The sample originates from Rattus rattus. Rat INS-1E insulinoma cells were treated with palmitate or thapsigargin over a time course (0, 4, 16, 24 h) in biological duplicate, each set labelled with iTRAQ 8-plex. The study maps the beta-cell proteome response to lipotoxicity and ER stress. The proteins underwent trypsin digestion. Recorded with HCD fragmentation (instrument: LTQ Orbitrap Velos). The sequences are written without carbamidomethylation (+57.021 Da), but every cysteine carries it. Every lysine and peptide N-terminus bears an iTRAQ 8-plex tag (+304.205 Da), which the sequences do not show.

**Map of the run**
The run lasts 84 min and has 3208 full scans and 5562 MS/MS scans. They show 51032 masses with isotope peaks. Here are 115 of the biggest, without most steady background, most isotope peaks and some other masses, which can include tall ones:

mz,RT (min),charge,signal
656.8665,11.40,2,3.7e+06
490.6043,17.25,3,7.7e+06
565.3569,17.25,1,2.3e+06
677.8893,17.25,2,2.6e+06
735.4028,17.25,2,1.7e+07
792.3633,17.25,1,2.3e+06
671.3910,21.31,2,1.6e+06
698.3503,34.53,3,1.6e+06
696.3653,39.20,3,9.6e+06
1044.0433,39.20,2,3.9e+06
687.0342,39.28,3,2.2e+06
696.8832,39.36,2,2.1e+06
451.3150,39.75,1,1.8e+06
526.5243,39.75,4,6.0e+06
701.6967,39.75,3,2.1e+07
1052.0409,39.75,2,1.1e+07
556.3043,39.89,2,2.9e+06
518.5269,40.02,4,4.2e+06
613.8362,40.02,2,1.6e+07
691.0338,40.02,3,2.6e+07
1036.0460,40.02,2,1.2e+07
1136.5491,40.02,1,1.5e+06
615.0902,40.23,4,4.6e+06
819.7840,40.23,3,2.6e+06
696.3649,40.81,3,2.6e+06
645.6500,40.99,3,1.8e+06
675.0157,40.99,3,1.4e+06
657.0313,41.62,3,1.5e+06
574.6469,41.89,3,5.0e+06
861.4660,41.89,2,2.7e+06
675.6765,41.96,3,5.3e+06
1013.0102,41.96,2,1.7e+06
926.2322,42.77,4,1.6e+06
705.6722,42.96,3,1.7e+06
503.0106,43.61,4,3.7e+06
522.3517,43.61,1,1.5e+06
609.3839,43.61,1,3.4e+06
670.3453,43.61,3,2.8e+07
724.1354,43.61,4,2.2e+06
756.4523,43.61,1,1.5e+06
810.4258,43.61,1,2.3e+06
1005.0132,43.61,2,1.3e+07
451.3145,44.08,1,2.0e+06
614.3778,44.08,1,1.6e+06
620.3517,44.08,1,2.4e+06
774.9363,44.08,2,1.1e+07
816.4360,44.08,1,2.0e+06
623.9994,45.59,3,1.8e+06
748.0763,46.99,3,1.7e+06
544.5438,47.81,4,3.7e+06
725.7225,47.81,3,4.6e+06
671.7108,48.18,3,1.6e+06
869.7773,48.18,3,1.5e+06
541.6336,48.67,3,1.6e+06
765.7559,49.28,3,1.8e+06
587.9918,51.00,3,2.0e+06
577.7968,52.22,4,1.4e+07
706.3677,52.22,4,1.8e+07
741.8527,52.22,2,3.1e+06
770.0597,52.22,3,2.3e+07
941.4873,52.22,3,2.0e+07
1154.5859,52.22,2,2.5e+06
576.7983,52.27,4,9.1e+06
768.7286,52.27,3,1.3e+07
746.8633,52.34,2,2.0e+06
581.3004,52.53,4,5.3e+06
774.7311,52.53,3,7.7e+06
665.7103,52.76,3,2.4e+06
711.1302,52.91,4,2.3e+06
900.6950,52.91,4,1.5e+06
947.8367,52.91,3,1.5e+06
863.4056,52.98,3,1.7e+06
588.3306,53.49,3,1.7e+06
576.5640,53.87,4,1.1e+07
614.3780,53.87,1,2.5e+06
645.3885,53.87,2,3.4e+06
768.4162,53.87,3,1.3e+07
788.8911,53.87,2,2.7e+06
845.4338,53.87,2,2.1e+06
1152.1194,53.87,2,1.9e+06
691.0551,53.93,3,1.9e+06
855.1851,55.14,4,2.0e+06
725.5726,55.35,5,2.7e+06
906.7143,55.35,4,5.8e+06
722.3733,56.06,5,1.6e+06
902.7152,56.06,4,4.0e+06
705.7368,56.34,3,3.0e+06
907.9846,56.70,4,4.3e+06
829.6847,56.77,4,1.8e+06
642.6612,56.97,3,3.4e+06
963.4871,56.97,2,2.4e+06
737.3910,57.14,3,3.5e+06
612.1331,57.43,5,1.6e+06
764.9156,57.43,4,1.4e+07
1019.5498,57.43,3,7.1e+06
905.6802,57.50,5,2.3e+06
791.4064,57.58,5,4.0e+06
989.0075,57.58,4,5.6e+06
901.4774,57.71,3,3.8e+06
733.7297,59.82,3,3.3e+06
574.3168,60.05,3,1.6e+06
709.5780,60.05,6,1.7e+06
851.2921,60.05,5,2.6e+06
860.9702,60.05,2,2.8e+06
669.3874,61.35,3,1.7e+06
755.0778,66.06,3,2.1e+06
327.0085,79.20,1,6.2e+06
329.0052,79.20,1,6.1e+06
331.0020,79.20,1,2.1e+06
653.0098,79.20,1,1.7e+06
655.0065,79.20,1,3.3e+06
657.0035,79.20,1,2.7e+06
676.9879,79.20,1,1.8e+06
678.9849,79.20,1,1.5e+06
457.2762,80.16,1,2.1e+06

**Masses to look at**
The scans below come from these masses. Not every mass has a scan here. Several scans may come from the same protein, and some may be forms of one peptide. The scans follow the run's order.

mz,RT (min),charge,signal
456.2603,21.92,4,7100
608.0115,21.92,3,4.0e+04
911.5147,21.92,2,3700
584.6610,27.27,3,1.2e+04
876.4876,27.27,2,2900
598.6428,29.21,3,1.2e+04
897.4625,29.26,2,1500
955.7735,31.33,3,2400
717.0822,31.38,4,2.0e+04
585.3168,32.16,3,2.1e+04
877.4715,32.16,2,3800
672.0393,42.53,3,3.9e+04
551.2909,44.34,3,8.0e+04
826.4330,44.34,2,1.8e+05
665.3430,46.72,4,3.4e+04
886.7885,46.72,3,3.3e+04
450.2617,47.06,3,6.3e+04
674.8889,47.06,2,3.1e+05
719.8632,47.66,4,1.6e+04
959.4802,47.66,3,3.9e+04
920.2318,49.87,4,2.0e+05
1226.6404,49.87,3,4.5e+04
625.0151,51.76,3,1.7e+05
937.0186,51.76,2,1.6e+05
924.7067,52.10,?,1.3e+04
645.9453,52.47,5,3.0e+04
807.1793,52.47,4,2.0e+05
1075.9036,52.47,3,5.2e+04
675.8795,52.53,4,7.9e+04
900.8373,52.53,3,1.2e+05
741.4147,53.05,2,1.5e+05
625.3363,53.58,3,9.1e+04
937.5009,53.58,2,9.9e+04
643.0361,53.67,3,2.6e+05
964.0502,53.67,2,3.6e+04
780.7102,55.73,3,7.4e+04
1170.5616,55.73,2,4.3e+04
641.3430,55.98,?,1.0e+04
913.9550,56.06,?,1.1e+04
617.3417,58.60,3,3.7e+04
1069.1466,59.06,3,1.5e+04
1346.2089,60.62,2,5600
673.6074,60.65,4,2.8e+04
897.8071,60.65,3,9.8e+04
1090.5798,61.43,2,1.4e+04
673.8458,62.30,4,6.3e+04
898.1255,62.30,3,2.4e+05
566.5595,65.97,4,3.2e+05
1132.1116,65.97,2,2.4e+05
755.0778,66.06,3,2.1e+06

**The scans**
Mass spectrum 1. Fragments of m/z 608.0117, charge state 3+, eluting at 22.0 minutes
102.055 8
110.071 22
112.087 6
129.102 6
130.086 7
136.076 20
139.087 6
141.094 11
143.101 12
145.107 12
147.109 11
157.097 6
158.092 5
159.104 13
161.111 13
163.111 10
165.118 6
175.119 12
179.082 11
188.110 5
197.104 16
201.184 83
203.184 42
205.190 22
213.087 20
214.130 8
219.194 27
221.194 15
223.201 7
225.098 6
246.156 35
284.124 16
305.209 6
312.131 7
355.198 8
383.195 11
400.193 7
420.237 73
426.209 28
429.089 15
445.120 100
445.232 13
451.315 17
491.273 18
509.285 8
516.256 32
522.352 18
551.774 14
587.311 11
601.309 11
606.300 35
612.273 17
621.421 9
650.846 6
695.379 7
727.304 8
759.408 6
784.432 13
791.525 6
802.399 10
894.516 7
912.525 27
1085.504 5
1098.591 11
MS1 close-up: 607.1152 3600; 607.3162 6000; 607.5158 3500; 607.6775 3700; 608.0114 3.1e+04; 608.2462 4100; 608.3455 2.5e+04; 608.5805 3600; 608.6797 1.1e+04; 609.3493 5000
Candidate: DAN(deam)GRPDAVVAK, probability 99%
Annotated peaks: 112.09 [immonium R-NH3] | 284.12 [int PDA] | 305.21 [whole tag] | 383.20 [int PDAV] | 400.19 [int AN(deam)GR] | 420.24 [b1] | 426.21 [int N(deam)GRP] | 451.32 [y1] | 491.27 [b2] | 516.26 [b7(2+)] | 522.35 [y2] | 551.77 [b8(2+)] | 601.31 [b9(2+)] | 606.30 [b3] | 621.42 [y3] | 650.85 [b10(2+)] | 791.53 [y5] | 802.40 [b5-NH3] | 1085.50 [b8-NH3]

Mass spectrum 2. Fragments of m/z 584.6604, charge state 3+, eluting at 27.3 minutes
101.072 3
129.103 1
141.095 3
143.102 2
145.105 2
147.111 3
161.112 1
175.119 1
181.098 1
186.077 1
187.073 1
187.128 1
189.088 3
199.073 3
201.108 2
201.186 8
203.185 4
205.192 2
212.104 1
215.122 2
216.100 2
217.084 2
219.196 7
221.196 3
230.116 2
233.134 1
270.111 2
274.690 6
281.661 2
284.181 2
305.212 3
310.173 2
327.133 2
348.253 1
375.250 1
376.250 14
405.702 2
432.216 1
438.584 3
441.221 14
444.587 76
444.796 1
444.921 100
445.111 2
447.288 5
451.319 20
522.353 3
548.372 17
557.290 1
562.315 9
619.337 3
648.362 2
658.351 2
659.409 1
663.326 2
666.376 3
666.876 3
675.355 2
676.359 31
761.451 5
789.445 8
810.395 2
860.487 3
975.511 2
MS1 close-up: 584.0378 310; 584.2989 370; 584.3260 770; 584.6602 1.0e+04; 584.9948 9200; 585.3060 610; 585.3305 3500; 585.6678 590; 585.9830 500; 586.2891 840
Candidate: AADGGLADTQPK, probability 99%
Annotated peaks: 101.07 [immonium Q] | 274.69 [y2(2+)] | 305.21 [whole tag] | 348.25 [a1] | 376.25 [b1] | 447.29 [b2] | 451.32 [y1] | 548.37 [y2] | 562.32 [b3] | 619.34 [b4] | 648.36 [a5] | 658.35 [b5-H2O] | 659.41 [y3-NH3] | 676.36 [b5] | 761.45 [a6] | 789.45 [b6] | 860.49 [b7] | 975.51 [b8]

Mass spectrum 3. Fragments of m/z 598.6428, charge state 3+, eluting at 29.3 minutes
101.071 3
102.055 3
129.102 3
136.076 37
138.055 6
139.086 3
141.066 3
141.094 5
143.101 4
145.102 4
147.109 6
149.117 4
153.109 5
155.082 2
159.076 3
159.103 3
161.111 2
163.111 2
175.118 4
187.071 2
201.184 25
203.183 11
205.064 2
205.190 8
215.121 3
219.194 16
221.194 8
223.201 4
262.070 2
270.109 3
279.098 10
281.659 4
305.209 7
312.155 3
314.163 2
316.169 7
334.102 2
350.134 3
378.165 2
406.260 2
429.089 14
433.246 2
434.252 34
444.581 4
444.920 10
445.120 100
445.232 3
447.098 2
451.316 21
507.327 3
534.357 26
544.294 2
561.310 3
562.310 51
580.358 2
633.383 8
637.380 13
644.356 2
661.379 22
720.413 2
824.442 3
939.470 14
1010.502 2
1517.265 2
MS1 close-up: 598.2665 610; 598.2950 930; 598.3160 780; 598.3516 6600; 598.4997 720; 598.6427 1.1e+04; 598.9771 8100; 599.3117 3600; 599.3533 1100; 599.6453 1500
Candidate: EQVYDAM(ox)GEK, probability 99%
Annotated peaks: 101.07 [immonium Q] | 102.06 [immonium E] | 136.08 [immonium Y] | 305.21 [whole tag] | 334.10 [int DAM(ox)] | 350.13 [int YDA] | 378.17 [int VYD] | 406.26 [a1] | 434.25 [b1] | 451.32 [y1] | 544.29 [b2-H2O] | 562.31 [b2] | 580.36 [y2] | 633.38 [a3] | 637.38 [y3] | 644.36 [b3-NH3] | 661.38 [b3] | 720.41 [y4-CH4SO] | 824.44 [b4] | 939.47 [b5] | 1010.50 [b6]

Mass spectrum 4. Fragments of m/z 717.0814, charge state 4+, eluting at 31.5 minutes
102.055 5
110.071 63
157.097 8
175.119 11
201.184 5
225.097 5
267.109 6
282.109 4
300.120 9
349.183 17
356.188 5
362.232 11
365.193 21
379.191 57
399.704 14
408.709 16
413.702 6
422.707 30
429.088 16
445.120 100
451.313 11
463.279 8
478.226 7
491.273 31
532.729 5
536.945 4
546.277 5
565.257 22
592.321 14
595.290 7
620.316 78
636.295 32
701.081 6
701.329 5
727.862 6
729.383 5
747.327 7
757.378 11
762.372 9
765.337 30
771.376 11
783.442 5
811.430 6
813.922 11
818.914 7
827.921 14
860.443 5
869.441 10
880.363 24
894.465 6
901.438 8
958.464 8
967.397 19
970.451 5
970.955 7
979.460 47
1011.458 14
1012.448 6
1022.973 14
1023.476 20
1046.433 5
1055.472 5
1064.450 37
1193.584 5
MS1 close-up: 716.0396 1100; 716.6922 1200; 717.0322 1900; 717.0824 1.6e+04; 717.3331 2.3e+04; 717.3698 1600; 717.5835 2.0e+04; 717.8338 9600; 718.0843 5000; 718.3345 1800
Candidate: GEEHSPLERDSLM(ox)PSDEASESSR, probability 99%
Annotated peaks: 102.06 [immonium E] | 110.07 [immonium H] | 175.12 [y1] | 225.10 [int HS] | 267.11 [int EH] | 282.11 [int PSD-H2O] | 300.12 [int PSD] | 349.18 [y3] | 362.23 [b1] | 379.19 [b4(2+)] | 413.70 [b5-H2O(2+)] | 422.71 [b5(2+)] | 463.28 [a2] | 478.23 [y4] | 491.27 [b2] | 532.73 [y10(2+)] | 565.26 [y5] | 620.32 [b3] | 636.30 [y6] | 701.08 [parent-CH4SO(4+)] | 701.33 [parent-CH4SO(4+) M+1] | 727.86 [b10(2+)] | 729.38 [a4] | 747.33 [y7-H2O] | 757.38 [b4] | 762.37 [b11-H2O(2+)] | 765.34 [y7] | 771.38 [b11(2+)] | 818.91 [b12-H2O(2+)] | 827.92 [b12(2+)] | 880.36 [y8] | 901.44 [b13(2+)] | 967.40 [y9] | 979.46 [y18-CH4SO(2+)] | 1011.46 [y18(2+)] | 1046.43 [y10-H2O] | 1064.45 [y10]

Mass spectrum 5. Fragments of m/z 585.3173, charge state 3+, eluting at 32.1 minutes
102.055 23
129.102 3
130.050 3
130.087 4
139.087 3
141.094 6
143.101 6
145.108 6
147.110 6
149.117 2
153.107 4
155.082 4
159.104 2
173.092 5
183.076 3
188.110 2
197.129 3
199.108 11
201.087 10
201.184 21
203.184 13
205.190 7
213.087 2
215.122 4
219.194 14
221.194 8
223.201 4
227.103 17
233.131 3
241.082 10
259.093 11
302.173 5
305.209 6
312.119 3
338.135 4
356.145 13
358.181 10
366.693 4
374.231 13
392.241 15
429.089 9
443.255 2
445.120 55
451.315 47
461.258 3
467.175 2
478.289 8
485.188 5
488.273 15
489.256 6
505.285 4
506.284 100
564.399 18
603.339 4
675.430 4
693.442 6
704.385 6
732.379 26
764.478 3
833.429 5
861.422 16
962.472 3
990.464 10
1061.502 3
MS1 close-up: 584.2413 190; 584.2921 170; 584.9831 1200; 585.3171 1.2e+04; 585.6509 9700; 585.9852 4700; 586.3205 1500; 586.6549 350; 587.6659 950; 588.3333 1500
Candidate: SNPEEEAELK, probability 99%
Annotated peaks: 102.06 [immonium E] | 173.09 [int EA-CO] | 183.08 [int EA-H2O] | 199.11 [int PE-CO] | 201.09 [int EA] | 227.10 [int PE] | 241.08 [int EE-H2O] | 259.09 [int EE] | 305.21 [whole tag] | 338.14 [int PEE-H2O] | 356.15 [int PEE] | 374.23 [y4-NH3(2+)] | 392.24 [b1] | 451.32 [y1] | 478.29 [a2] | 485.19 [int PEEE] | 488.27 [b2-H2O] | 489.26 [b2-NH3] | 506.28 [b2] | 564.40 [y2] | 603.34 [b3] | 675.43 [y3-H2O] | 693.44 [y3] | 704.39 [a4] | 732.38 [b4] | 764.48 [y4] | 833.43 [a5] | 861.42 [b5] | 962.47 [a6] | 990.46 [b6] | 1061.50 [b7]

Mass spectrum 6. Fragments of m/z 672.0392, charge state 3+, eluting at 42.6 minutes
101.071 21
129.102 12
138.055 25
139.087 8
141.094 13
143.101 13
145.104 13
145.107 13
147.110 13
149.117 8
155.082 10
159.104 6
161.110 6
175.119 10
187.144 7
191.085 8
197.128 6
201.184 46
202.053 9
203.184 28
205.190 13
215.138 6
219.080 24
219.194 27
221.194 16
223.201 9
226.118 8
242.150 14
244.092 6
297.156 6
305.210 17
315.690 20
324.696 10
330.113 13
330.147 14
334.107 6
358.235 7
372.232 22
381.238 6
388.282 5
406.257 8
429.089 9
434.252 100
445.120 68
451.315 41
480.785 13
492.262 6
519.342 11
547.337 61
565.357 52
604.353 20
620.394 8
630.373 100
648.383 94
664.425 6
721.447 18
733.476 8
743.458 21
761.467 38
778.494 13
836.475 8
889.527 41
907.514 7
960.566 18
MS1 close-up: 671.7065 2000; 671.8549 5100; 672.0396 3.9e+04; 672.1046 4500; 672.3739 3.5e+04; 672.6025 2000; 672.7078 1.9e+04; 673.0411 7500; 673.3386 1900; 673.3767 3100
Candidate: ELTLQAM(ox)ADGVNK, probability 99%
Annotated peaks: 101.07 [immonium Q] | 187.14 [int LT-CO] | 191.09 [int AM(ox)-CO] | 197.13 [int LT-H2O] | 215.14 [int LT] | 219.08 [int AM(ox)] | 242.15 [int LQ] | 244.09 [int ADG] | 305.21 [whole tag] | 334.11 [int M(ox)AD] | 406.26 [a1] | 434.25 [b1] | 451.32 [y1] | 519.34 [a2] | 547.34 [b2] | 565.36 [y2] | 620.39 [a3] | 630.37 [b3-H2O] | 648.38 [b3] | 664.43 [y3] | 721.45 [y4] | 733.48 [a4] | 743.46 [b4-H2O] | 761.47 [b4] | 836.48 [y5] | 889.53 [b5] | 907.51 [y6] | 960.57 [b6]

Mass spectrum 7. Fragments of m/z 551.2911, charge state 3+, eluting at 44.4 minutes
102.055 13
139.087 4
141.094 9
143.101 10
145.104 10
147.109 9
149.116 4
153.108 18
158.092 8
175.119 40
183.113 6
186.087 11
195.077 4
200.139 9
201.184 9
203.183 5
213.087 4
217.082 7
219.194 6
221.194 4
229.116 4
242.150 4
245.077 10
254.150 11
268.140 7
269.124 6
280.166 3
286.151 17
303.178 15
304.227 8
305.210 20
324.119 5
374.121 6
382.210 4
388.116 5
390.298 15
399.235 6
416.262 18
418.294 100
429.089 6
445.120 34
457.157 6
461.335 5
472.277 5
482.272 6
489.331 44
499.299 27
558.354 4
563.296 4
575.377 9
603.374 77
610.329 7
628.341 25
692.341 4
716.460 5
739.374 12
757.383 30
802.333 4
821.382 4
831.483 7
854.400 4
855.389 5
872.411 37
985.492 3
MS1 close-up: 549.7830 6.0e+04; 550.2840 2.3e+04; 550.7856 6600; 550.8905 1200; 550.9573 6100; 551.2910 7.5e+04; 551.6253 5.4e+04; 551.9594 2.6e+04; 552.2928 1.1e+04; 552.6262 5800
Candidate: LANIDEEM(ox)LQR, probability 99%
Annotated peaks: 102.06 [immonium E] | 158.09 [y1-NH3] | 175.12 [y1] | 186.09 [int AN] | 217.08 [int DE-CO] | 229.12 [int ID] | 242.15 [int LQ] | 245.08 [int DE] | 286.15 [y2-NH3] | 303.18 [y2] | 305.21 [whole tag] | 374.12 [int DEE] | 390.30 [a1] | 399.24 [y3-NH3] | 416.26 [y3] | 418.29 [b1] | 461.34 [a2] | 489.33 [b2] | 499.30 [y4-CH4SO] | 563.30 [y4] | 575.38 [a3] | 603.37 [b3] | 628.34 [y5-CH4SO] | 692.34 [y5] | 716.46 [b4] | 757.38 [y6-CH4SO] | 821.38 [y6] | 831.48 [b5] | 872.41 [y7-CH4SO] | 985.49 [y8-CH4SO]

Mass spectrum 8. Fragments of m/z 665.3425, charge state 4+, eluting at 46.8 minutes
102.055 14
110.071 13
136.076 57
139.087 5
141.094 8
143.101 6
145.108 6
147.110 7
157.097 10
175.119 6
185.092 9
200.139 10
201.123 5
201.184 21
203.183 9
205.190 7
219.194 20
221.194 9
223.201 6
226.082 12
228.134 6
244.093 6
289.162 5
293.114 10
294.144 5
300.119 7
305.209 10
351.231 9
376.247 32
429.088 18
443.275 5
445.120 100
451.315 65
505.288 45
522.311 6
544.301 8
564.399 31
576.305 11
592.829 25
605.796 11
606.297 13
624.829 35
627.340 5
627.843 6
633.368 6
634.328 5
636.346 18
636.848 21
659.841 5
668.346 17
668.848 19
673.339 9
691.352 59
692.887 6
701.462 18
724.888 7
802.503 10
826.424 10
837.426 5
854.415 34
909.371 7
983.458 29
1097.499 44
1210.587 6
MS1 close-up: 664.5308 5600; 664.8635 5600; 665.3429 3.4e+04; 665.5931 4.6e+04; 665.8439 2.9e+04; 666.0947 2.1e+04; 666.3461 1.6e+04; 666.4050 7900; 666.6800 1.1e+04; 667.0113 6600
Candidate: AEEGYENLLSPSDM(ox)THIK, probability 99%
Annotated peaks: 102.06 [immonium E] | 110.07 [immonium H] | 136.08 [immonium Y] | 157.10 [int SP-CO] | 185.09 [int SP] | 200.14 [int NL-CO] | 201.12 [int LS] | 226.08 [int EN-H2O] | 228.13 [int NL] | 244.09 [int EN] | 293.11 [int YE] | 300.12 [int PSD] | 305.21 [whole tag] | 351.23 [y3(2+)] | 376.25 [b1] | 451.32 [y1] | 505.29 [b2] | 544.30 [y7-CH4SO(2+)] | 564.40 [y2] | 576.31 [y7(2+)] | 592.83 [y8-CH4SO(2+)] | 624.83 [y8(2+)] | 634.33 [b3] | 636.35 [y9-CH4SO(2+)] | 636.85 [y9-CH4SO(2+) M+1] | 659.84 [y9-NH3(2+)] | 668.35 [y9(2+)] | 668.85 [y9(2+) M+1] | 673.34 [b4-H2O] | 691.35 [b4] | 692.89 [y10-CH4SO(2+)] | 701.46 [y3] | 724.89 [y10(2+)] | 802.50 [y4] | 826.42 [a5] | 854.42 [b5] | 983.46 [b6] | 1097.50 [b7] | 1210.59 [b8]

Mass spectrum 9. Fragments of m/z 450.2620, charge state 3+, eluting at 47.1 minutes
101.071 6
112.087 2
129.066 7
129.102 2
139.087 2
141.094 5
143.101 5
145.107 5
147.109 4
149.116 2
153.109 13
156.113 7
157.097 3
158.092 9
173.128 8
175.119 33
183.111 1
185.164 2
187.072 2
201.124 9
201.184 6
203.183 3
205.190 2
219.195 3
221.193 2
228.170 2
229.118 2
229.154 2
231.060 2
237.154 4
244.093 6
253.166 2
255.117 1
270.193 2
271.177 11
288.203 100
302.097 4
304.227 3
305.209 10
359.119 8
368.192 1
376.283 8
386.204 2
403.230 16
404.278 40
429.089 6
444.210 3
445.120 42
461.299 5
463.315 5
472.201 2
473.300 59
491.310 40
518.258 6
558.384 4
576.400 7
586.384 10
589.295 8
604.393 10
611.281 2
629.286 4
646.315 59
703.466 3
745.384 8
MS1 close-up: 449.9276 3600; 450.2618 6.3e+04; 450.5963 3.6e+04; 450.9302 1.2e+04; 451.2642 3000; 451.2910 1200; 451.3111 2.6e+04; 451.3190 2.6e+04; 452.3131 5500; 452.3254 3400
Candidate: VSLVGADDLR, probability 99%
Annotated peaks: 101.07 [int GA-CO] | 112.09 [immonium R-NH3] | 129.07 [int GA] | 129.10 [int VG-CO] | 157.10 [int VG] | 158.09 [y1-NH3] | 173.13 [int SL-CO] | 175.12 [y1] | 183.11 [int SL-H2O] | 187.07 [int AD] | 201.12 [int SL] | 229.12 [int DL] | 231.06 [int DD] | 244.09 [int GAD] | 270.19 [y2-H2O] | 271.18 [y2-NH3] | 288.20 [y2] | 302.10 [int ADD] | 305.21 [whole tag] | 359.12 [int GADD] | 376.28 [a1] | 386.20 [y3-NH3] | 403.23 [y3] | 404.28 [b1] | 463.32 [a2] | 473.30 [b2-H2O] | 491.31 [b2] | 518.26 [y4] | 576.40 [a3] | 586.38 [b3-H2O] | 589.30 [y5] | 604.39 [b3] | 629.29 [y6-NH3] | 646.32 [y6] | 703.47 [b4] | 745.38 [y7]

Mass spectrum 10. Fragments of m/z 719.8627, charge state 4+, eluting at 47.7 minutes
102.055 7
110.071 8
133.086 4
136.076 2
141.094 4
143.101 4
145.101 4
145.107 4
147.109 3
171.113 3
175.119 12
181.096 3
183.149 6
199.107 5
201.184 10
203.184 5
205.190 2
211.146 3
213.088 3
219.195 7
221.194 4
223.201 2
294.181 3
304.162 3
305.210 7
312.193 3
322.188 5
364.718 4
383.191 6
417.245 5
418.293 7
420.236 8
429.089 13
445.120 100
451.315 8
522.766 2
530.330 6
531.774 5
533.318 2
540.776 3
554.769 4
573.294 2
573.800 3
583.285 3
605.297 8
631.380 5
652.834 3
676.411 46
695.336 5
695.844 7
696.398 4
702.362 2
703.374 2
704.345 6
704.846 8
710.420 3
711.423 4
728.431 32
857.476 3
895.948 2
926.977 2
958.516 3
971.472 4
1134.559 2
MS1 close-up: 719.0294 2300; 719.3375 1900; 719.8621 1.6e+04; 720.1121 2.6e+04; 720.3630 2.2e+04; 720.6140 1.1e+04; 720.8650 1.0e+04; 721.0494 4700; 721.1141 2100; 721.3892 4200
Candidate: LYDM(ox)QHTPTPIGDETEPTIIER, probability 99%
Annotated peaks: 102.06 [immonium E] | 110.07 [immonium H] | 136.08 [immonium Y] | 175.12 [y1] | 294.18 [int TPI-H2O] | 304.16 [y2] | 305.21 [whole tag] | 312.19 [int TPI] | 364.72 [y6(2+)] | 383.19 [int PIGD] | 417.25 [y3] | 418.29 [b1] | 420.24 [y7-H2O(2+)] | 530.33 [y4] | 554.77 [b6(2+)] | 605.30 [b7(2+)] | 631.38 [y5] | 695.34 [b9-H2O(2+)] | 695.84 [b9-NH3(2+)] | 696.40 [b3] | 704.35 [b9(2+)] | 704.85 [b9(2+) M+1] | 710.42 [y6-H2O] | 728.43 [y6] | 857.48 [y7] | 958.52 [y8] | 971.47 [b5]

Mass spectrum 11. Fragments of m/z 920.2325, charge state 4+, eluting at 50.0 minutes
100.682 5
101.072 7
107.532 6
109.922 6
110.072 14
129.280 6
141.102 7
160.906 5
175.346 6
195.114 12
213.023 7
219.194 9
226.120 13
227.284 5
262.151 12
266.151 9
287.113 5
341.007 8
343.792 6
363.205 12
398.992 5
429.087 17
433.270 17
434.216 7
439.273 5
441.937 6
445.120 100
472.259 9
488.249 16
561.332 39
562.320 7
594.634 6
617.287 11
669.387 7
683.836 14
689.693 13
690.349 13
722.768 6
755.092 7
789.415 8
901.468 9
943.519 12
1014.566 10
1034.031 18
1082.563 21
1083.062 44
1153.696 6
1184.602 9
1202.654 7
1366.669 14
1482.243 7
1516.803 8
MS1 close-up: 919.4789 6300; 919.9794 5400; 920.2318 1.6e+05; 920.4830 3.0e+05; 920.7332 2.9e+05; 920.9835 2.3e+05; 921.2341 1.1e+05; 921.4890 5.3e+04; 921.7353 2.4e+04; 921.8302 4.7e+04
Candidate: QQPIGDASTLQAPPPAPQPLPSDSLHLEPESR, probability 90%
Annotated peaks: 101.07 [immonium Q] | 110.07 [immonium H] | 262.15 [y2] | 266.15 [int APP] | 363.21 [int APPP] | 433.27 [b1] | 434.22 [y7(2+)] | 488.25 [y4] | 561.33 [b2] | 617.29 [y5] | 683.84 [y12(2+)] | 689.69 [y19(3+)] | 901.47 [y16(2+)] | 943.52 [b6] | 1014.57 [b7] | 1034.03 [y19(2+)] | 1082.56 [y20(2+)] | 1083.06 [y20(2+) M+1] | 1202.65 [b9] | 1366.67 [y12]

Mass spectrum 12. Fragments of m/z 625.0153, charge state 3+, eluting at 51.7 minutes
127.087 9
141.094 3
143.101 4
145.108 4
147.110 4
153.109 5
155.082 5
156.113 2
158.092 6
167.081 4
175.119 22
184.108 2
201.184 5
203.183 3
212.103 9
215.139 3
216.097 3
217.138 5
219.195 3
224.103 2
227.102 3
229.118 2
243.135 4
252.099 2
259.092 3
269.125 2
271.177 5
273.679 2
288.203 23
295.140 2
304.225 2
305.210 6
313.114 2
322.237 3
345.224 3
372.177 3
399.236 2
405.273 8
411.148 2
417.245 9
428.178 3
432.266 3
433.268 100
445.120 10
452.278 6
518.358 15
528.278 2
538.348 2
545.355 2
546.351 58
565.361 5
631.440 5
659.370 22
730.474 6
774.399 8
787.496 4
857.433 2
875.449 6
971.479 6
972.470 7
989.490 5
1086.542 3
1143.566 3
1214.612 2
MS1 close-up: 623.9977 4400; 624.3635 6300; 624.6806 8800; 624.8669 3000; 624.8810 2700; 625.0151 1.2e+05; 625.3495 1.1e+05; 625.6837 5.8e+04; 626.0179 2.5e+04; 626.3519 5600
Candidate: QLLAGPNTDLEELR, probability 99%
Annotated peaks: 127.09 [int GP-CO] | 155.08 [int GP] | 158.09 [y1-NH3] | 175.12 [y1] | 184.11 [int PN-CO] | 212.10 [int PN] | 215.14 [int LE-CO] | 216.10 [int NT] | 229.12 [int DL] | 243.14 [int LE] | 259.09 [int EE] | 269.13 [int GPN] | 271.18 [y2-NH3] | 288.20 [y2] | 305.21 [whole tag] | 372.18 [int LEE] | 399.24 [y3-H2O] | 405.27 [a1] | 417.25 [y3] | 428.18 [int PNTD] | 433.27 [b1] | 518.36 [a2] | 528.28 [y4-H2O] | 546.35 [b2] | 631.44 [a3] | 659.37 [y5] | 730.47 [b4] | 774.40 [y6] | 787.50 [b5] | 857.43 [y7-H2O] | 875.45 [y7] | 971.48 [y8-H2O] | 972.47 [y8-NH3] | 989.49 [y8] | 1086.54 [y9] | 1143.57 [y10] | 1214.61 [y11]

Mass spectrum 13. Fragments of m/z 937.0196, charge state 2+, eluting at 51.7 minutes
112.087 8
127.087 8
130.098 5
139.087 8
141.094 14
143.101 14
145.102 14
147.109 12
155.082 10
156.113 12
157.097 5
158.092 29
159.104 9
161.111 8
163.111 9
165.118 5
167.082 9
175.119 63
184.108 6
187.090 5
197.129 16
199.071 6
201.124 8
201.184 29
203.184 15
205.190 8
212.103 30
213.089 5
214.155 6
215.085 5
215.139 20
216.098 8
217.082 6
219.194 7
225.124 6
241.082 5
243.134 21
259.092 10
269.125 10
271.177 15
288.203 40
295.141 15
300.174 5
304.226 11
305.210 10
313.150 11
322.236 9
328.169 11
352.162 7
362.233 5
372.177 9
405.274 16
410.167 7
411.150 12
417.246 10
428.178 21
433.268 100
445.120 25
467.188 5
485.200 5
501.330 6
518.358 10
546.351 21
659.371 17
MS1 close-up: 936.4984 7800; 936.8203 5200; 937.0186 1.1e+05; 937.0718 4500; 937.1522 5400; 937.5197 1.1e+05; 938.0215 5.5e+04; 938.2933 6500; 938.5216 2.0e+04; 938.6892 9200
The same neutral mass as scan 12, in a different charge state and at about the same time. Recurring here: that scan's b1, b2, y1, y2, y3 and y5.
Candidate: QLLAGPNTDLEELR, probability 90%
Annotated peaks: 112.09 [immonium R-NH3] | 158.09 [y1-NH3] | 175.12 [y1] | 269.13 [int GPN] | 271.18 [y2-NH3] | 288.20 [y2] | 295.14 [int PNT-H2O] | 305.21 [whole tag] | 313.15 [int PNT] | 372.18 [int LEE] | 405.27 [a1] | 417.25 [y3] | 428.18 [int PNTD] | 433.27 [b1] | 518.36 [a2] | 546.35 [b2] | 659.37 [y5]

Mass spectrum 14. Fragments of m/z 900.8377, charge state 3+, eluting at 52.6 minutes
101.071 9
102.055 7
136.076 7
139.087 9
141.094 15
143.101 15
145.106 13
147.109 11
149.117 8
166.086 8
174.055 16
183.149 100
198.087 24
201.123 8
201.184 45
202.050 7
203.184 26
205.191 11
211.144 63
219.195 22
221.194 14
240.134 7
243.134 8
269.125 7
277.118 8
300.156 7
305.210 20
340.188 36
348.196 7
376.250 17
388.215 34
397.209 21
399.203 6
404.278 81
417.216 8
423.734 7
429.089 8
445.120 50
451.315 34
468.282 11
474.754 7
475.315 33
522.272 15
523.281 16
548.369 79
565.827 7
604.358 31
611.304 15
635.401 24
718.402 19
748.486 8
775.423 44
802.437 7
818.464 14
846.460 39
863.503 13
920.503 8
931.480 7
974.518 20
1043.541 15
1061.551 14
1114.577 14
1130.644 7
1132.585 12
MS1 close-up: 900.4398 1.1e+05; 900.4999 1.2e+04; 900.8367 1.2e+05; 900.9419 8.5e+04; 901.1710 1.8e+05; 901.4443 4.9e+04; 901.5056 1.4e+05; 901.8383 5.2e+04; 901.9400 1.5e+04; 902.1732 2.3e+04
Candidate: VAENGAQSAPLPLEGVDISPK, probability 99%
Annotated peaks: 101.07 [immonium Q] | 102.06 [immonium E] | 300.16 [int LEG] | 305.21 [whole tag] | 340.19 [int PLE] | 397.21 [int PLEG] | 404.28 [b1] | 451.32 [y1] | 475.32 [b2] | 548.37 [y2] | 604.36 [b3] | 611.30 [int PLEGVD] | 635.40 [y3] | 718.40 [b4] | 748.49 [y4] | 775.42 [b5] | 818.46 [a6] | 846.46 [b6] | 863.50 [y5] | 974.52 [b7] | 1043.54 [b8-H2O] | 1061.55 [b8] | 1114.58 [b9-H2O] | 1132.59 [b9]

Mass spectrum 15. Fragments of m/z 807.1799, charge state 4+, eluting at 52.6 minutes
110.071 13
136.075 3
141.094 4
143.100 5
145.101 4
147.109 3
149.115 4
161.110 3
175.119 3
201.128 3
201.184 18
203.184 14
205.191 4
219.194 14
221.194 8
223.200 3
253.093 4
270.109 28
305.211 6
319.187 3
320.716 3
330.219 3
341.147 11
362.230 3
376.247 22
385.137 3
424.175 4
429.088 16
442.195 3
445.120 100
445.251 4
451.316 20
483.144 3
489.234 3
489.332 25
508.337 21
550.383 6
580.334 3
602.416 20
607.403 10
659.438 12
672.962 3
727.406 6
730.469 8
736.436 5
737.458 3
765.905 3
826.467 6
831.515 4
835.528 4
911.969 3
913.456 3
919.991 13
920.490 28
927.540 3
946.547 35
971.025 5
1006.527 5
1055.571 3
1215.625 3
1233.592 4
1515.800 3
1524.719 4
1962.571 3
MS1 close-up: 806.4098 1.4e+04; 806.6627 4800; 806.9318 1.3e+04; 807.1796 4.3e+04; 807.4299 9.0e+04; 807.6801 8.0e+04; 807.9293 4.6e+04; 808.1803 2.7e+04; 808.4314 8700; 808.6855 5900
Candidate: ALIGATDPGDATPGTIRGDFCVEVGK, probability 99%
Annotated peaks: 270.11 [int DPG] | 305.21 [whole tag] | 341.15 [int PGDA] | 376.25 [b1] | 385.14 [int DPGD] | 442.20 [int PGDAT] | 451.32 [y1] | 489.33 [b2] | 508.34 [y2] | 602.42 [b3] | 607.40 [y3] | 659.44 [b4] | 730.47 [b5] | 736.44 [y4] | 831.52 [b6] | 835.53 [y5] | 919.99 [y14(2+)] | 920.49 [y14(2+) M+1] | 946.55 [b7] | 1215.63 [b10]

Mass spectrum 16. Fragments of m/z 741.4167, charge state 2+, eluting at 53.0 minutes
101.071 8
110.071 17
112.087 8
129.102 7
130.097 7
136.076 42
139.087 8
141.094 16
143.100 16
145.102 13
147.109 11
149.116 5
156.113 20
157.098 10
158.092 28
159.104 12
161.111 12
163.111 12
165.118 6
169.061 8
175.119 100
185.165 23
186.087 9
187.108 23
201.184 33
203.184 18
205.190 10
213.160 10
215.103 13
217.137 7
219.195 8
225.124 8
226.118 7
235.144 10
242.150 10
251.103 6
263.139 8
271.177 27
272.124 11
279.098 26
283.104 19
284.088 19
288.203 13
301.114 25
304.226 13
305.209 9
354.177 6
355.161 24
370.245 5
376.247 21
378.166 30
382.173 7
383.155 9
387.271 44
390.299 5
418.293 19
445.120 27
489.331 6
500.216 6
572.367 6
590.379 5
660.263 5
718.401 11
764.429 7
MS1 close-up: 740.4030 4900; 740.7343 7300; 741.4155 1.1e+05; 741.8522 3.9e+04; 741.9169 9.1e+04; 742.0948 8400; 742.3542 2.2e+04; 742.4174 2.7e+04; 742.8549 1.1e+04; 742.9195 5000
Candidate: IQGDVYDVLR, probability 99%
Annotated peaks: 101.07 [immonium Q] | 112.09 [immonium R-NH3] | 136.08 [immonium Y] | 158.09 [y1-NH3] | 175.12 [y1] | 271.18 [y2-NH3] | 272.12 [int GDV] | 288.20 [y2] | 301.11 [int QGD] | 305.21 [whole tag] | 370.25 [y3-NH3] | 378.17 [int DVY] | 387.27 [y3] | 390.30 [a1] | 418.29 [b1] | 718.40 [b4] | 764.43 [y6]

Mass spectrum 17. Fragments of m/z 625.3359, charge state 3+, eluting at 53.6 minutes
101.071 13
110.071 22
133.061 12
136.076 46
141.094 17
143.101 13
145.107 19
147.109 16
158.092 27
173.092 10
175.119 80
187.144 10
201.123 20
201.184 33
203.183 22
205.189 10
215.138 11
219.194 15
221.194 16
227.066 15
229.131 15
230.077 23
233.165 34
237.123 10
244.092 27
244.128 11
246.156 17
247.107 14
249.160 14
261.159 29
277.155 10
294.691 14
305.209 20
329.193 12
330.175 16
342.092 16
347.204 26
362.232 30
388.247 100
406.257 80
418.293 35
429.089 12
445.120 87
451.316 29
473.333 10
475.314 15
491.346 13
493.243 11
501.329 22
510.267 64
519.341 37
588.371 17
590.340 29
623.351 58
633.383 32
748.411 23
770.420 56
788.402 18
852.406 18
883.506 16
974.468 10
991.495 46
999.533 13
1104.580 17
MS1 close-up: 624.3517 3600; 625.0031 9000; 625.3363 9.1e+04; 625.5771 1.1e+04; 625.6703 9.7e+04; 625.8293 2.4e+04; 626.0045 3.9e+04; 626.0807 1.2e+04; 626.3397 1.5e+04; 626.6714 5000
Candidate: TINDQDLFLYTAR, probability 99%
Annotated peaks: 101.07 [immonium Q] | 136.08 [immonium Y] | 158.09 [y1-NH3] | 173.09 [int TA] | 175.12 [y1] | 229.13 [y2-NH3] | 230.08 [int ND] | 233.17 [int LF-CO] | 244.09 [int DQ] | 246.16 [y2] | 249.16 [int LY-CO] | 261.16 [int LF] | 277.16 [int LY] | 305.21 [whole tag] | 329.19 [y3-H2O] | 330.18 [y3-NH3] | 347.20 [y3] | 406.26 [b1] | 491.35 [a2] | 493.24 [y4-NH3] | 501.33 [b2-H2O] | 510.27 [y4] | 519.34 [b2] | 623.35 [y5] | 633.38 [b3] | 748.41 [b4] | 770.42 [y6] | 883.51 [y7] | 974.47 [b6-NH3] | 991.50 [b6] | 1104.58 [b7]

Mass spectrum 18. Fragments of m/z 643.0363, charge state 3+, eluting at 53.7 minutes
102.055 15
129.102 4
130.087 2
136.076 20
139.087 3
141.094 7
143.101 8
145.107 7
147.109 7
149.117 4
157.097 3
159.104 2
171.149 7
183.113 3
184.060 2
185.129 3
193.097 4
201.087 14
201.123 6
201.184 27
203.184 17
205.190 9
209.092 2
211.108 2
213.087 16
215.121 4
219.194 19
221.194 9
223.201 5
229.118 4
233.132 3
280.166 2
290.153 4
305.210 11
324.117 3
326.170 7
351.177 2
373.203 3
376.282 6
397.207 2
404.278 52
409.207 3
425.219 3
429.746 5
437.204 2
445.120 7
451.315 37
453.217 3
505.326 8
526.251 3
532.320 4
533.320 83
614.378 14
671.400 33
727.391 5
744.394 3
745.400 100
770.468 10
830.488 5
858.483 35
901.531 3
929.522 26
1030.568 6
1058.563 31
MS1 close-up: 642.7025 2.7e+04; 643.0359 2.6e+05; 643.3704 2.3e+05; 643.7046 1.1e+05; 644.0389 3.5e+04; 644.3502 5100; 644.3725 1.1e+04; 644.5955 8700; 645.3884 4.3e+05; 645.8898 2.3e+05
Candidate: VEPDLAEVVGYK, probability 99%
Annotated peaks: 102.06 [immonium E] | 129.10 [int VG-CO] | 136.08 [immonium Y] | 157.10 [int VG] | 185.13 [int LA] | 201.09 [int AE] | 201.12 [int DL-CO] | 213.09 [int PD] | 229.12 [int DL] | 305.21 [whole tag] | 326.17 [int PDL] | 376.28 [a1] | 397.21 [int PDLA] | 404.28 [b1] | 451.32 [y1] | 505.33 [a2] | 526.25 [int PDLAE] | 533.32 [b2] | 614.38 [y2] | 671.40 [y3] | 727.39 [b4-H2O] | 745.40 [b4] | 770.47 [y4] | 830.49 [a5] | 858.48 [b5] | 901.53 [a6] | 929.52 [b6] | 1030.57 [a7] | 1058.56 [b7]

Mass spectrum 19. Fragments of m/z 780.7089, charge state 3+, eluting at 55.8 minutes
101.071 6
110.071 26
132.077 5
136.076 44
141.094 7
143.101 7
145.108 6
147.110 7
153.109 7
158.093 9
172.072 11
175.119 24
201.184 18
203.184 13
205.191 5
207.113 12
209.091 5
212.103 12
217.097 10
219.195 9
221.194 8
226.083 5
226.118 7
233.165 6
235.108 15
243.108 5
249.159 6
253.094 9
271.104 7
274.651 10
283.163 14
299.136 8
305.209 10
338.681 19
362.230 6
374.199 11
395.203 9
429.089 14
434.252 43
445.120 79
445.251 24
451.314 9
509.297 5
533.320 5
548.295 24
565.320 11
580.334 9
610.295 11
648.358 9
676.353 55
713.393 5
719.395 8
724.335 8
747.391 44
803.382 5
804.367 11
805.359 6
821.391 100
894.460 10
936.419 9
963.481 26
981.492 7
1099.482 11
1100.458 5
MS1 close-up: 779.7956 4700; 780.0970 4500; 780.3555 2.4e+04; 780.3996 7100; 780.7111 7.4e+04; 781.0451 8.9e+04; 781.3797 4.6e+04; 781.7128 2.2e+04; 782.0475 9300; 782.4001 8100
Candidate: ENQAFSFLYDPNSQGYR, probability 99%
Annotated peaks: 101.07 [immonium Q] | 136.08 [immonium Y] | 158.09 [y1-NH3] | 175.12 [y1] | 207.11 [int FS-CO] | 212.10 [int PN] | 217.10 [int FS-H2O] | 235.11 [int FS] | 243.11 [int NQ] | 299.14 [int PNS] | 305.21 [whole tag] | 395.20 [y3] | 434.25 [b1] | 548.30 [b2] | 610.30 [y5] | 648.36 [a3] | 676.35 [b3] | 719.40 [a4] | 724.34 [y6] | 747.39 [b4] | 803.38 [y7-H2O] | 804.37 [y7-NH3] | 805.36 [y7-NH3 M+1] | 821.39 [y7] | 894.46 [b5] | 936.42 [y8] | 963.48 [b6-H2O] | 981.49 [b6] | 1099.48 [y9]

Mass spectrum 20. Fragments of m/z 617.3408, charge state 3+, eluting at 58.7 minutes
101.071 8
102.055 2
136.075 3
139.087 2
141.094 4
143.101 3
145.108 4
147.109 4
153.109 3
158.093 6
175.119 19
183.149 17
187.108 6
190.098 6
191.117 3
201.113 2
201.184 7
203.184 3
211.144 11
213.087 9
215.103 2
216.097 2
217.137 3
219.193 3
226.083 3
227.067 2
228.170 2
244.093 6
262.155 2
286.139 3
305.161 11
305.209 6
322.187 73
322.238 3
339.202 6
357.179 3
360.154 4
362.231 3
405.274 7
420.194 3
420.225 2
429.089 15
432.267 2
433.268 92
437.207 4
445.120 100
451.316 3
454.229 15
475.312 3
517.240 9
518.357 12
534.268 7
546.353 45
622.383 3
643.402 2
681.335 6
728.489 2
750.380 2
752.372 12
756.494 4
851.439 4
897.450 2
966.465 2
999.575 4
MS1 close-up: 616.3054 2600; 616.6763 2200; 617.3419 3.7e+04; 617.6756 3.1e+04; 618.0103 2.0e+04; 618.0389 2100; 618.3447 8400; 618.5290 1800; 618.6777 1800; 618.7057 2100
Candidate: QIPLQDVAFPDFR, probability 99%
Annotated peaks: 101.07 [immonium Q] | 158.09 [y1-NH3] | 175.12 [y1] | 183.15 [int IP-CO] | 187.11 [int DV-CO] | 211.14 [int IP] | 213.09 [int PD] | 215.10 [int DV] | 216.10 [int QD-CO] | 244.09 [int QD] | 286.14 [int DVA] | 305.16 [y2-NH3] | 305.21 [whole tag] | 322.19 [y2] | 339.20 [int PLQ] | 357.18 [int LQD] | 360.15 [int FPD] | 405.27 [a1] | 420.19 [y3-NH3] | 433.27 [b1] | 437.21 [y3] | 454.23 [int PLQD] | 517.24 [y4-NH3] | 518.36 [a2] | 534.27 [y4] | 546.35 [b2] | 643.40 [b3] | 681.34 [y5] | 728.49 [a4] | 752.37 [y6] | 756.49 [b4] | 851.44 [y7] | 966.47 [y8] | 999.58 [b6]

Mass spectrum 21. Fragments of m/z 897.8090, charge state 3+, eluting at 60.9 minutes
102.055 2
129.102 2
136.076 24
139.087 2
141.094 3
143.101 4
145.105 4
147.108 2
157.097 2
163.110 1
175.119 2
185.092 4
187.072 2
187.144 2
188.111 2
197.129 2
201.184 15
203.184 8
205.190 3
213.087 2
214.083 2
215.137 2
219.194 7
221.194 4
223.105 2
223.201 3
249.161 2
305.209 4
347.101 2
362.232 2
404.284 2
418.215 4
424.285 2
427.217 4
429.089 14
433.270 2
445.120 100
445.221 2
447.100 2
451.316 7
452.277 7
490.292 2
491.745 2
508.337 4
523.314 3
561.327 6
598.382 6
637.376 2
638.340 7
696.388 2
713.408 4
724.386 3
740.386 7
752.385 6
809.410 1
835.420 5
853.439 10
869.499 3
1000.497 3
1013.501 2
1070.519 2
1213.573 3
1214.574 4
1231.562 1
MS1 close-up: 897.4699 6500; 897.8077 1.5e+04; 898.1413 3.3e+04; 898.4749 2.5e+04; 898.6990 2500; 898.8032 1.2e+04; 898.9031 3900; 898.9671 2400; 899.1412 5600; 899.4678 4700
Candidate: FADNTFSGSYITTIGVDFK, probability 99%
Annotated peaks: 136.08 [immonium Y] | 305.21 [whole tag] | 424.29 [a1] | 451.32 [y1] | 452.28 [b1] | 523.31 [b2] | 598.38 [y2] | 638.34 [b3] | 696.39 [y3-NH3] | 713.41 [y3] | 724.39 [a4] | 752.39 [b4] | 835.42 [b5-H2O] | 853.44 [b5] | 869.50 [y5] | 1000.50 [b6] | 1213.57 [b9-H2O] | 1214.57 [b9-H2O M+1]

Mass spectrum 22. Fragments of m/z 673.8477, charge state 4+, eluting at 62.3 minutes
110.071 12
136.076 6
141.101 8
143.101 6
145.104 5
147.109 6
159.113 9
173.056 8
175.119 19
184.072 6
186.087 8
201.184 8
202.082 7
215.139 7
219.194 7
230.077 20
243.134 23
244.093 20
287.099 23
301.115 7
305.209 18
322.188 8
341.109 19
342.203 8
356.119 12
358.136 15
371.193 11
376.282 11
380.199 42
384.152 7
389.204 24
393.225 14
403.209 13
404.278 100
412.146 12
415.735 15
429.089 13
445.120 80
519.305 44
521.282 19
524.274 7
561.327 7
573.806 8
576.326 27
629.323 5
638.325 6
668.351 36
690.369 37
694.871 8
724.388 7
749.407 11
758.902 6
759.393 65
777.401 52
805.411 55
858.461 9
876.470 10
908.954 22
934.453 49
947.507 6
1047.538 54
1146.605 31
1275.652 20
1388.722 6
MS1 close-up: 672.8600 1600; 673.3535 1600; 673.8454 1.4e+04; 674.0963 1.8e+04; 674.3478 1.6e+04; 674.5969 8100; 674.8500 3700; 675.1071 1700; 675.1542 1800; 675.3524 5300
Candidate: VN(deam)GNSVANDGALEVLEHFQAFR, probability 99%
Annotated peaks: 110.07 [immonium H] | 173.06 [int N(deam)G] | 175.12 [y1] | 184.07 [int NS-H2O] | 186.09 [int AN] | 202.08 [int NS] | 215.14 [int LE-CO] | 230.08 [int ND] | 243.13 [int LE] | 244.09 [int DGA] | 287.10 [int N(deam)GN] | 301.12 [int AND] | 305.21 [whole tag] | 322.19 [y2] | 342.20 [int LEV] | 358.14 [int ANDG] | 371.19 [int GALE] | 376.28 [a1] | 380.20 [int LEH] | 393.23 [y3] | 403.21 [y6(2+)] | 404.28 [b1] | 519.31 [b2] | 521.28 [y4] | 524.27 [y8(2+)] | 573.81 [y9(2+)] | 576.33 [b3] | 629.32 [y10-H2O(2+)] | 638.33 [y10(2+)] | 668.35 [y5] | 690.37 [b4] | 694.87 [y11(2+)] | 749.41 [a5] | 758.90 [y13(2+)] | 759.39 [b5-H2O] | 777.40 [b5] | 805.41 [y6] | 858.46 [b6-H2O] | 876.47 [b6] | 908.95 [y16(2+)] | 934.45 [y7] | 947.51 [b7] | 1047.54 [y8] | 1146.61 [y9] | 1275.65 [y10] | 1388.72 [y11]

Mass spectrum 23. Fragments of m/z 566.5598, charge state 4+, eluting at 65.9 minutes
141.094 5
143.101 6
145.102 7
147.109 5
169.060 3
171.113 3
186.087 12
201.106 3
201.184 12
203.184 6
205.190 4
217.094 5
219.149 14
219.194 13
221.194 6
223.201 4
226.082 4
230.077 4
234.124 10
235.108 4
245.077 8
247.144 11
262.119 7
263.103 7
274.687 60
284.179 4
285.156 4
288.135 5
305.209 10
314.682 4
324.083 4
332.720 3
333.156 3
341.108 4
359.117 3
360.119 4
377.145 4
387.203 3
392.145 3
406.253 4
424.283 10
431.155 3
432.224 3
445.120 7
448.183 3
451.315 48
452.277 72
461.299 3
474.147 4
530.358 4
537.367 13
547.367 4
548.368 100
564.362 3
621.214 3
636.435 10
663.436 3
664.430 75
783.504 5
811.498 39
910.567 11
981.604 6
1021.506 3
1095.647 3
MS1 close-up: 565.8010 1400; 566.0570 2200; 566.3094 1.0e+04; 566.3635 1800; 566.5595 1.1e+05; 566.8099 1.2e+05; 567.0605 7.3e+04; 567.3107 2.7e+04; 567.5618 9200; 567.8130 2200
Candidate: FLVFVANFDENDPK, probability 99%
Annotated peaks: 171.11 [int VA] | 186.09 [int AN] | 219.15 [int VF-CO] | 230.08 [int ND] | 234.12 [int NF-CO] | 235.11 [int FD-CO] | 245.08 [int DE] | 247.14 [int VF] | 262.12 [int NF] | 263.10 [int FD] | 274.69 [y2(2+)] | 285.16 [int VAN] | 305.21 [whole tag] | 333.16 [int ANF] | 341.11 [int DEN-H2O] | 359.12 [int DEN] | 377.15 [int NFD] | 392.15 [int FDE] | 424.28 [a1] | 432.22 [int FVAN] | 448.18 [int ANFD] | 451.32 [y1] | 452.28 [b1] | 474.15 [int DEND] | 530.36 [y2-H2O] | 537.37 [a2] | 548.37 [y2] | 636.44 [a3] | 664.43 [b3] | 783.50 [a4] | 811.50 [b4] | 910.57 [b5] | 981.60 [b6] | 1021.51 [y6] | 1095.65 [b7]

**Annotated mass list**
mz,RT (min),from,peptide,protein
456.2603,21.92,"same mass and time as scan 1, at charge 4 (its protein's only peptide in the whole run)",DAN(deam)GRPDAVVAK,Usp4 (rests on one peptide)
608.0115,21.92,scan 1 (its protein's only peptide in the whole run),DAN(deam)GRPDAVVAK,Usp4 (rests on one peptide)
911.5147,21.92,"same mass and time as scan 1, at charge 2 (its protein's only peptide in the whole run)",DAN(deam)GRPDAVVAK,Usp4 (rests on one peptide)
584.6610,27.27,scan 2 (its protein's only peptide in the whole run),AADGGLADTQPK,Tcf3 (rests on one peptide)
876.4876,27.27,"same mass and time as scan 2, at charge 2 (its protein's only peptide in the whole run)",AADGGLADTQPK,Tcf3 (rests on one peptide)
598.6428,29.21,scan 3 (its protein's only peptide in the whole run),EQVYDAM(ox)GEK,Nasp (rests on one peptide)
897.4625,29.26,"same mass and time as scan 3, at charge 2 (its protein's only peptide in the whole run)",EQVYDAM(ox)GEK,Nasp (rests on one peptide)
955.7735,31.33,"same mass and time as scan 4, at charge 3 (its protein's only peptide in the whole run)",GEEHSPLERDSLM(ox)PSDEASESSR,Cacnb3 (rests on one peptide)
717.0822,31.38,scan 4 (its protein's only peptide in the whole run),GEEHSPLERDSLM(ox)PSDEASESSR,Cacnb3 (rests on one peptide)
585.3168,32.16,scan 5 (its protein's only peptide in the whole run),SNPEEEAELK,Bag1 (rests on one peptide)
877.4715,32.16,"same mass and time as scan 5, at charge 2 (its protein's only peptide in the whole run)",SNPEEEAELK,Bag1 (rests on one peptide)
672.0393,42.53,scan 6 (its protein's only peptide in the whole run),ELTLQAM(ox)ADGVNK,Pcsk2 (rests on one peptide)
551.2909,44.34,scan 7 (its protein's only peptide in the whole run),LANIDEEM(ox)LQR,Rars1 (rests on one peptide)
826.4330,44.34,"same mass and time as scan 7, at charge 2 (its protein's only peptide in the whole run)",LANIDEEM(ox)LQR,Rars1 (rests on one peptide)
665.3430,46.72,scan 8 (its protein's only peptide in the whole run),AEEGYENLLSPSDM(ox)THIK,Lrpap1 (rests on one peptide)
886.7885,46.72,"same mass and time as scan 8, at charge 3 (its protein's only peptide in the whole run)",AEEGYENLLSPSDM(ox)THIK,Lrpap1 (rests on one peptide)
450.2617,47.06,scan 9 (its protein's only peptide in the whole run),VSLVGADDLR,Scrib (rests on one peptide)
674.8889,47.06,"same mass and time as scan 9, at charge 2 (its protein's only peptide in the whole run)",VSLVGADDLR,Scrib (rests on one peptide)
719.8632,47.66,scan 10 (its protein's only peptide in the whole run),LYDM(ox)QHTPTPIGDETEPTIIER,Mios (rests on one peptide)
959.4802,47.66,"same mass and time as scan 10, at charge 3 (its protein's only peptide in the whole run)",LYDM(ox)QHTPTPIGDETEPTIIER,Mios (rests on one peptide)
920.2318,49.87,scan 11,QQPIGDASTLQAPPPAPQPLPSDSLHLEPESR,Ten1
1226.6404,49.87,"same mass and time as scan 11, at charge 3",QQPIGDASTLQAPPPAPQPLPSDSLHLEPESR,Ten1
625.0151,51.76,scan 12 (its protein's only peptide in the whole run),QLLAGPNTDLEELR,Tbc1d22a (rests on one peptide)
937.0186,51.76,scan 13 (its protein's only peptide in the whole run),QLLAGPNTDLEELR,Tbc1d22a (rests on one peptide)
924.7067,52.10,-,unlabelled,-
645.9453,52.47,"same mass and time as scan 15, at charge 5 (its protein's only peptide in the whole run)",ALIGATDPGDATPGTIRGDFCVEVGK,Nme3 (rests on one peptide)
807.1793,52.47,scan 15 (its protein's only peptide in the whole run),ALIGATDPGDATPGTIRGDFCVEVGK,Nme3 (rests on one peptide)
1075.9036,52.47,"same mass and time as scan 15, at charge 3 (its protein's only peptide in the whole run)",ALIGATDPGDATPGTIRGDFCVEVGK,Nme3 (rests on one peptide)
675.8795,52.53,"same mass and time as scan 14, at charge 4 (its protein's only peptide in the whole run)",VAENGAQSAPLPLEGVDISPK,Fkbp4 (rests on one peptide)
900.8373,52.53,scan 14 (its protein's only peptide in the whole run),VAENGAQSAPLPLEGVDISPK,Fkbp4 (rests on one peptide)
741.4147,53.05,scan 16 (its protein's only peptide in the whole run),IQGDVYDVLR,Snx25 (rests on one peptide)
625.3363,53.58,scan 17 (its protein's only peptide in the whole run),TINDQDLFLYTAR,Map3k4 (rests on one peptide)
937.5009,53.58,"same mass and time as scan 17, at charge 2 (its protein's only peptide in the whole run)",TINDQDLFLYTAR,Map3k4 (rests on one peptide)
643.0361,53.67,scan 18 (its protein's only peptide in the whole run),VEPDLAEVVGYK,Nudt19 (rests on one peptide)
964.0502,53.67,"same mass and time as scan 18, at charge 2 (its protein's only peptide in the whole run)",VEPDLAEVVGYK,Nudt19 (rests on one peptide)
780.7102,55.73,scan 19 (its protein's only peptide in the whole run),ENQAFSFLYDPNSQGYR,Sugp1 (rests on one peptide)
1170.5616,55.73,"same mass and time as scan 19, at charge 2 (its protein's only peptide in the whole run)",ENQAFSFLYDPNSQGYR,Sugp1 (rests on one peptide)
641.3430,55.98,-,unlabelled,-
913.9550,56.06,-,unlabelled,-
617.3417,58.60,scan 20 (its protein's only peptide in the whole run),QIPLQDVAFPDFR,Slit1 (rests on one peptide)
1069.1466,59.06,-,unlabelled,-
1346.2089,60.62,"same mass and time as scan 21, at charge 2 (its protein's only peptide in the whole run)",FADNTFSGSYITTIGVDFK,Rab35 (rests on one peptide)
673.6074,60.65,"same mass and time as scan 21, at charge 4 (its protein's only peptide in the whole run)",FADNTFSGSYITTIGVDFK,Rab35 (rests on one peptide)
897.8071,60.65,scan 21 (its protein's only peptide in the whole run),FADNTFSGSYITTIGVDFK,Rab35 (rests on one peptide)
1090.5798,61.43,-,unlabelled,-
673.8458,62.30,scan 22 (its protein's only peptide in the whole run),VN(deam)GNSVANDGALEVLEHFQAFR,Prex1 (rests on one peptide)
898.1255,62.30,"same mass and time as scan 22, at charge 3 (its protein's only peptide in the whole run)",VN(deam)GNSVANDGALEVLEHFQAFR,Prex1 (rests on one peptide)
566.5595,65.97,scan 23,FLVFVANFDENDPK,Gdi1
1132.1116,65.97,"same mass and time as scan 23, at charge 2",FLVFVANFDENDPK,Gdi1
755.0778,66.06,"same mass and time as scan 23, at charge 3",FLVFVANFDENDPK,Gdi1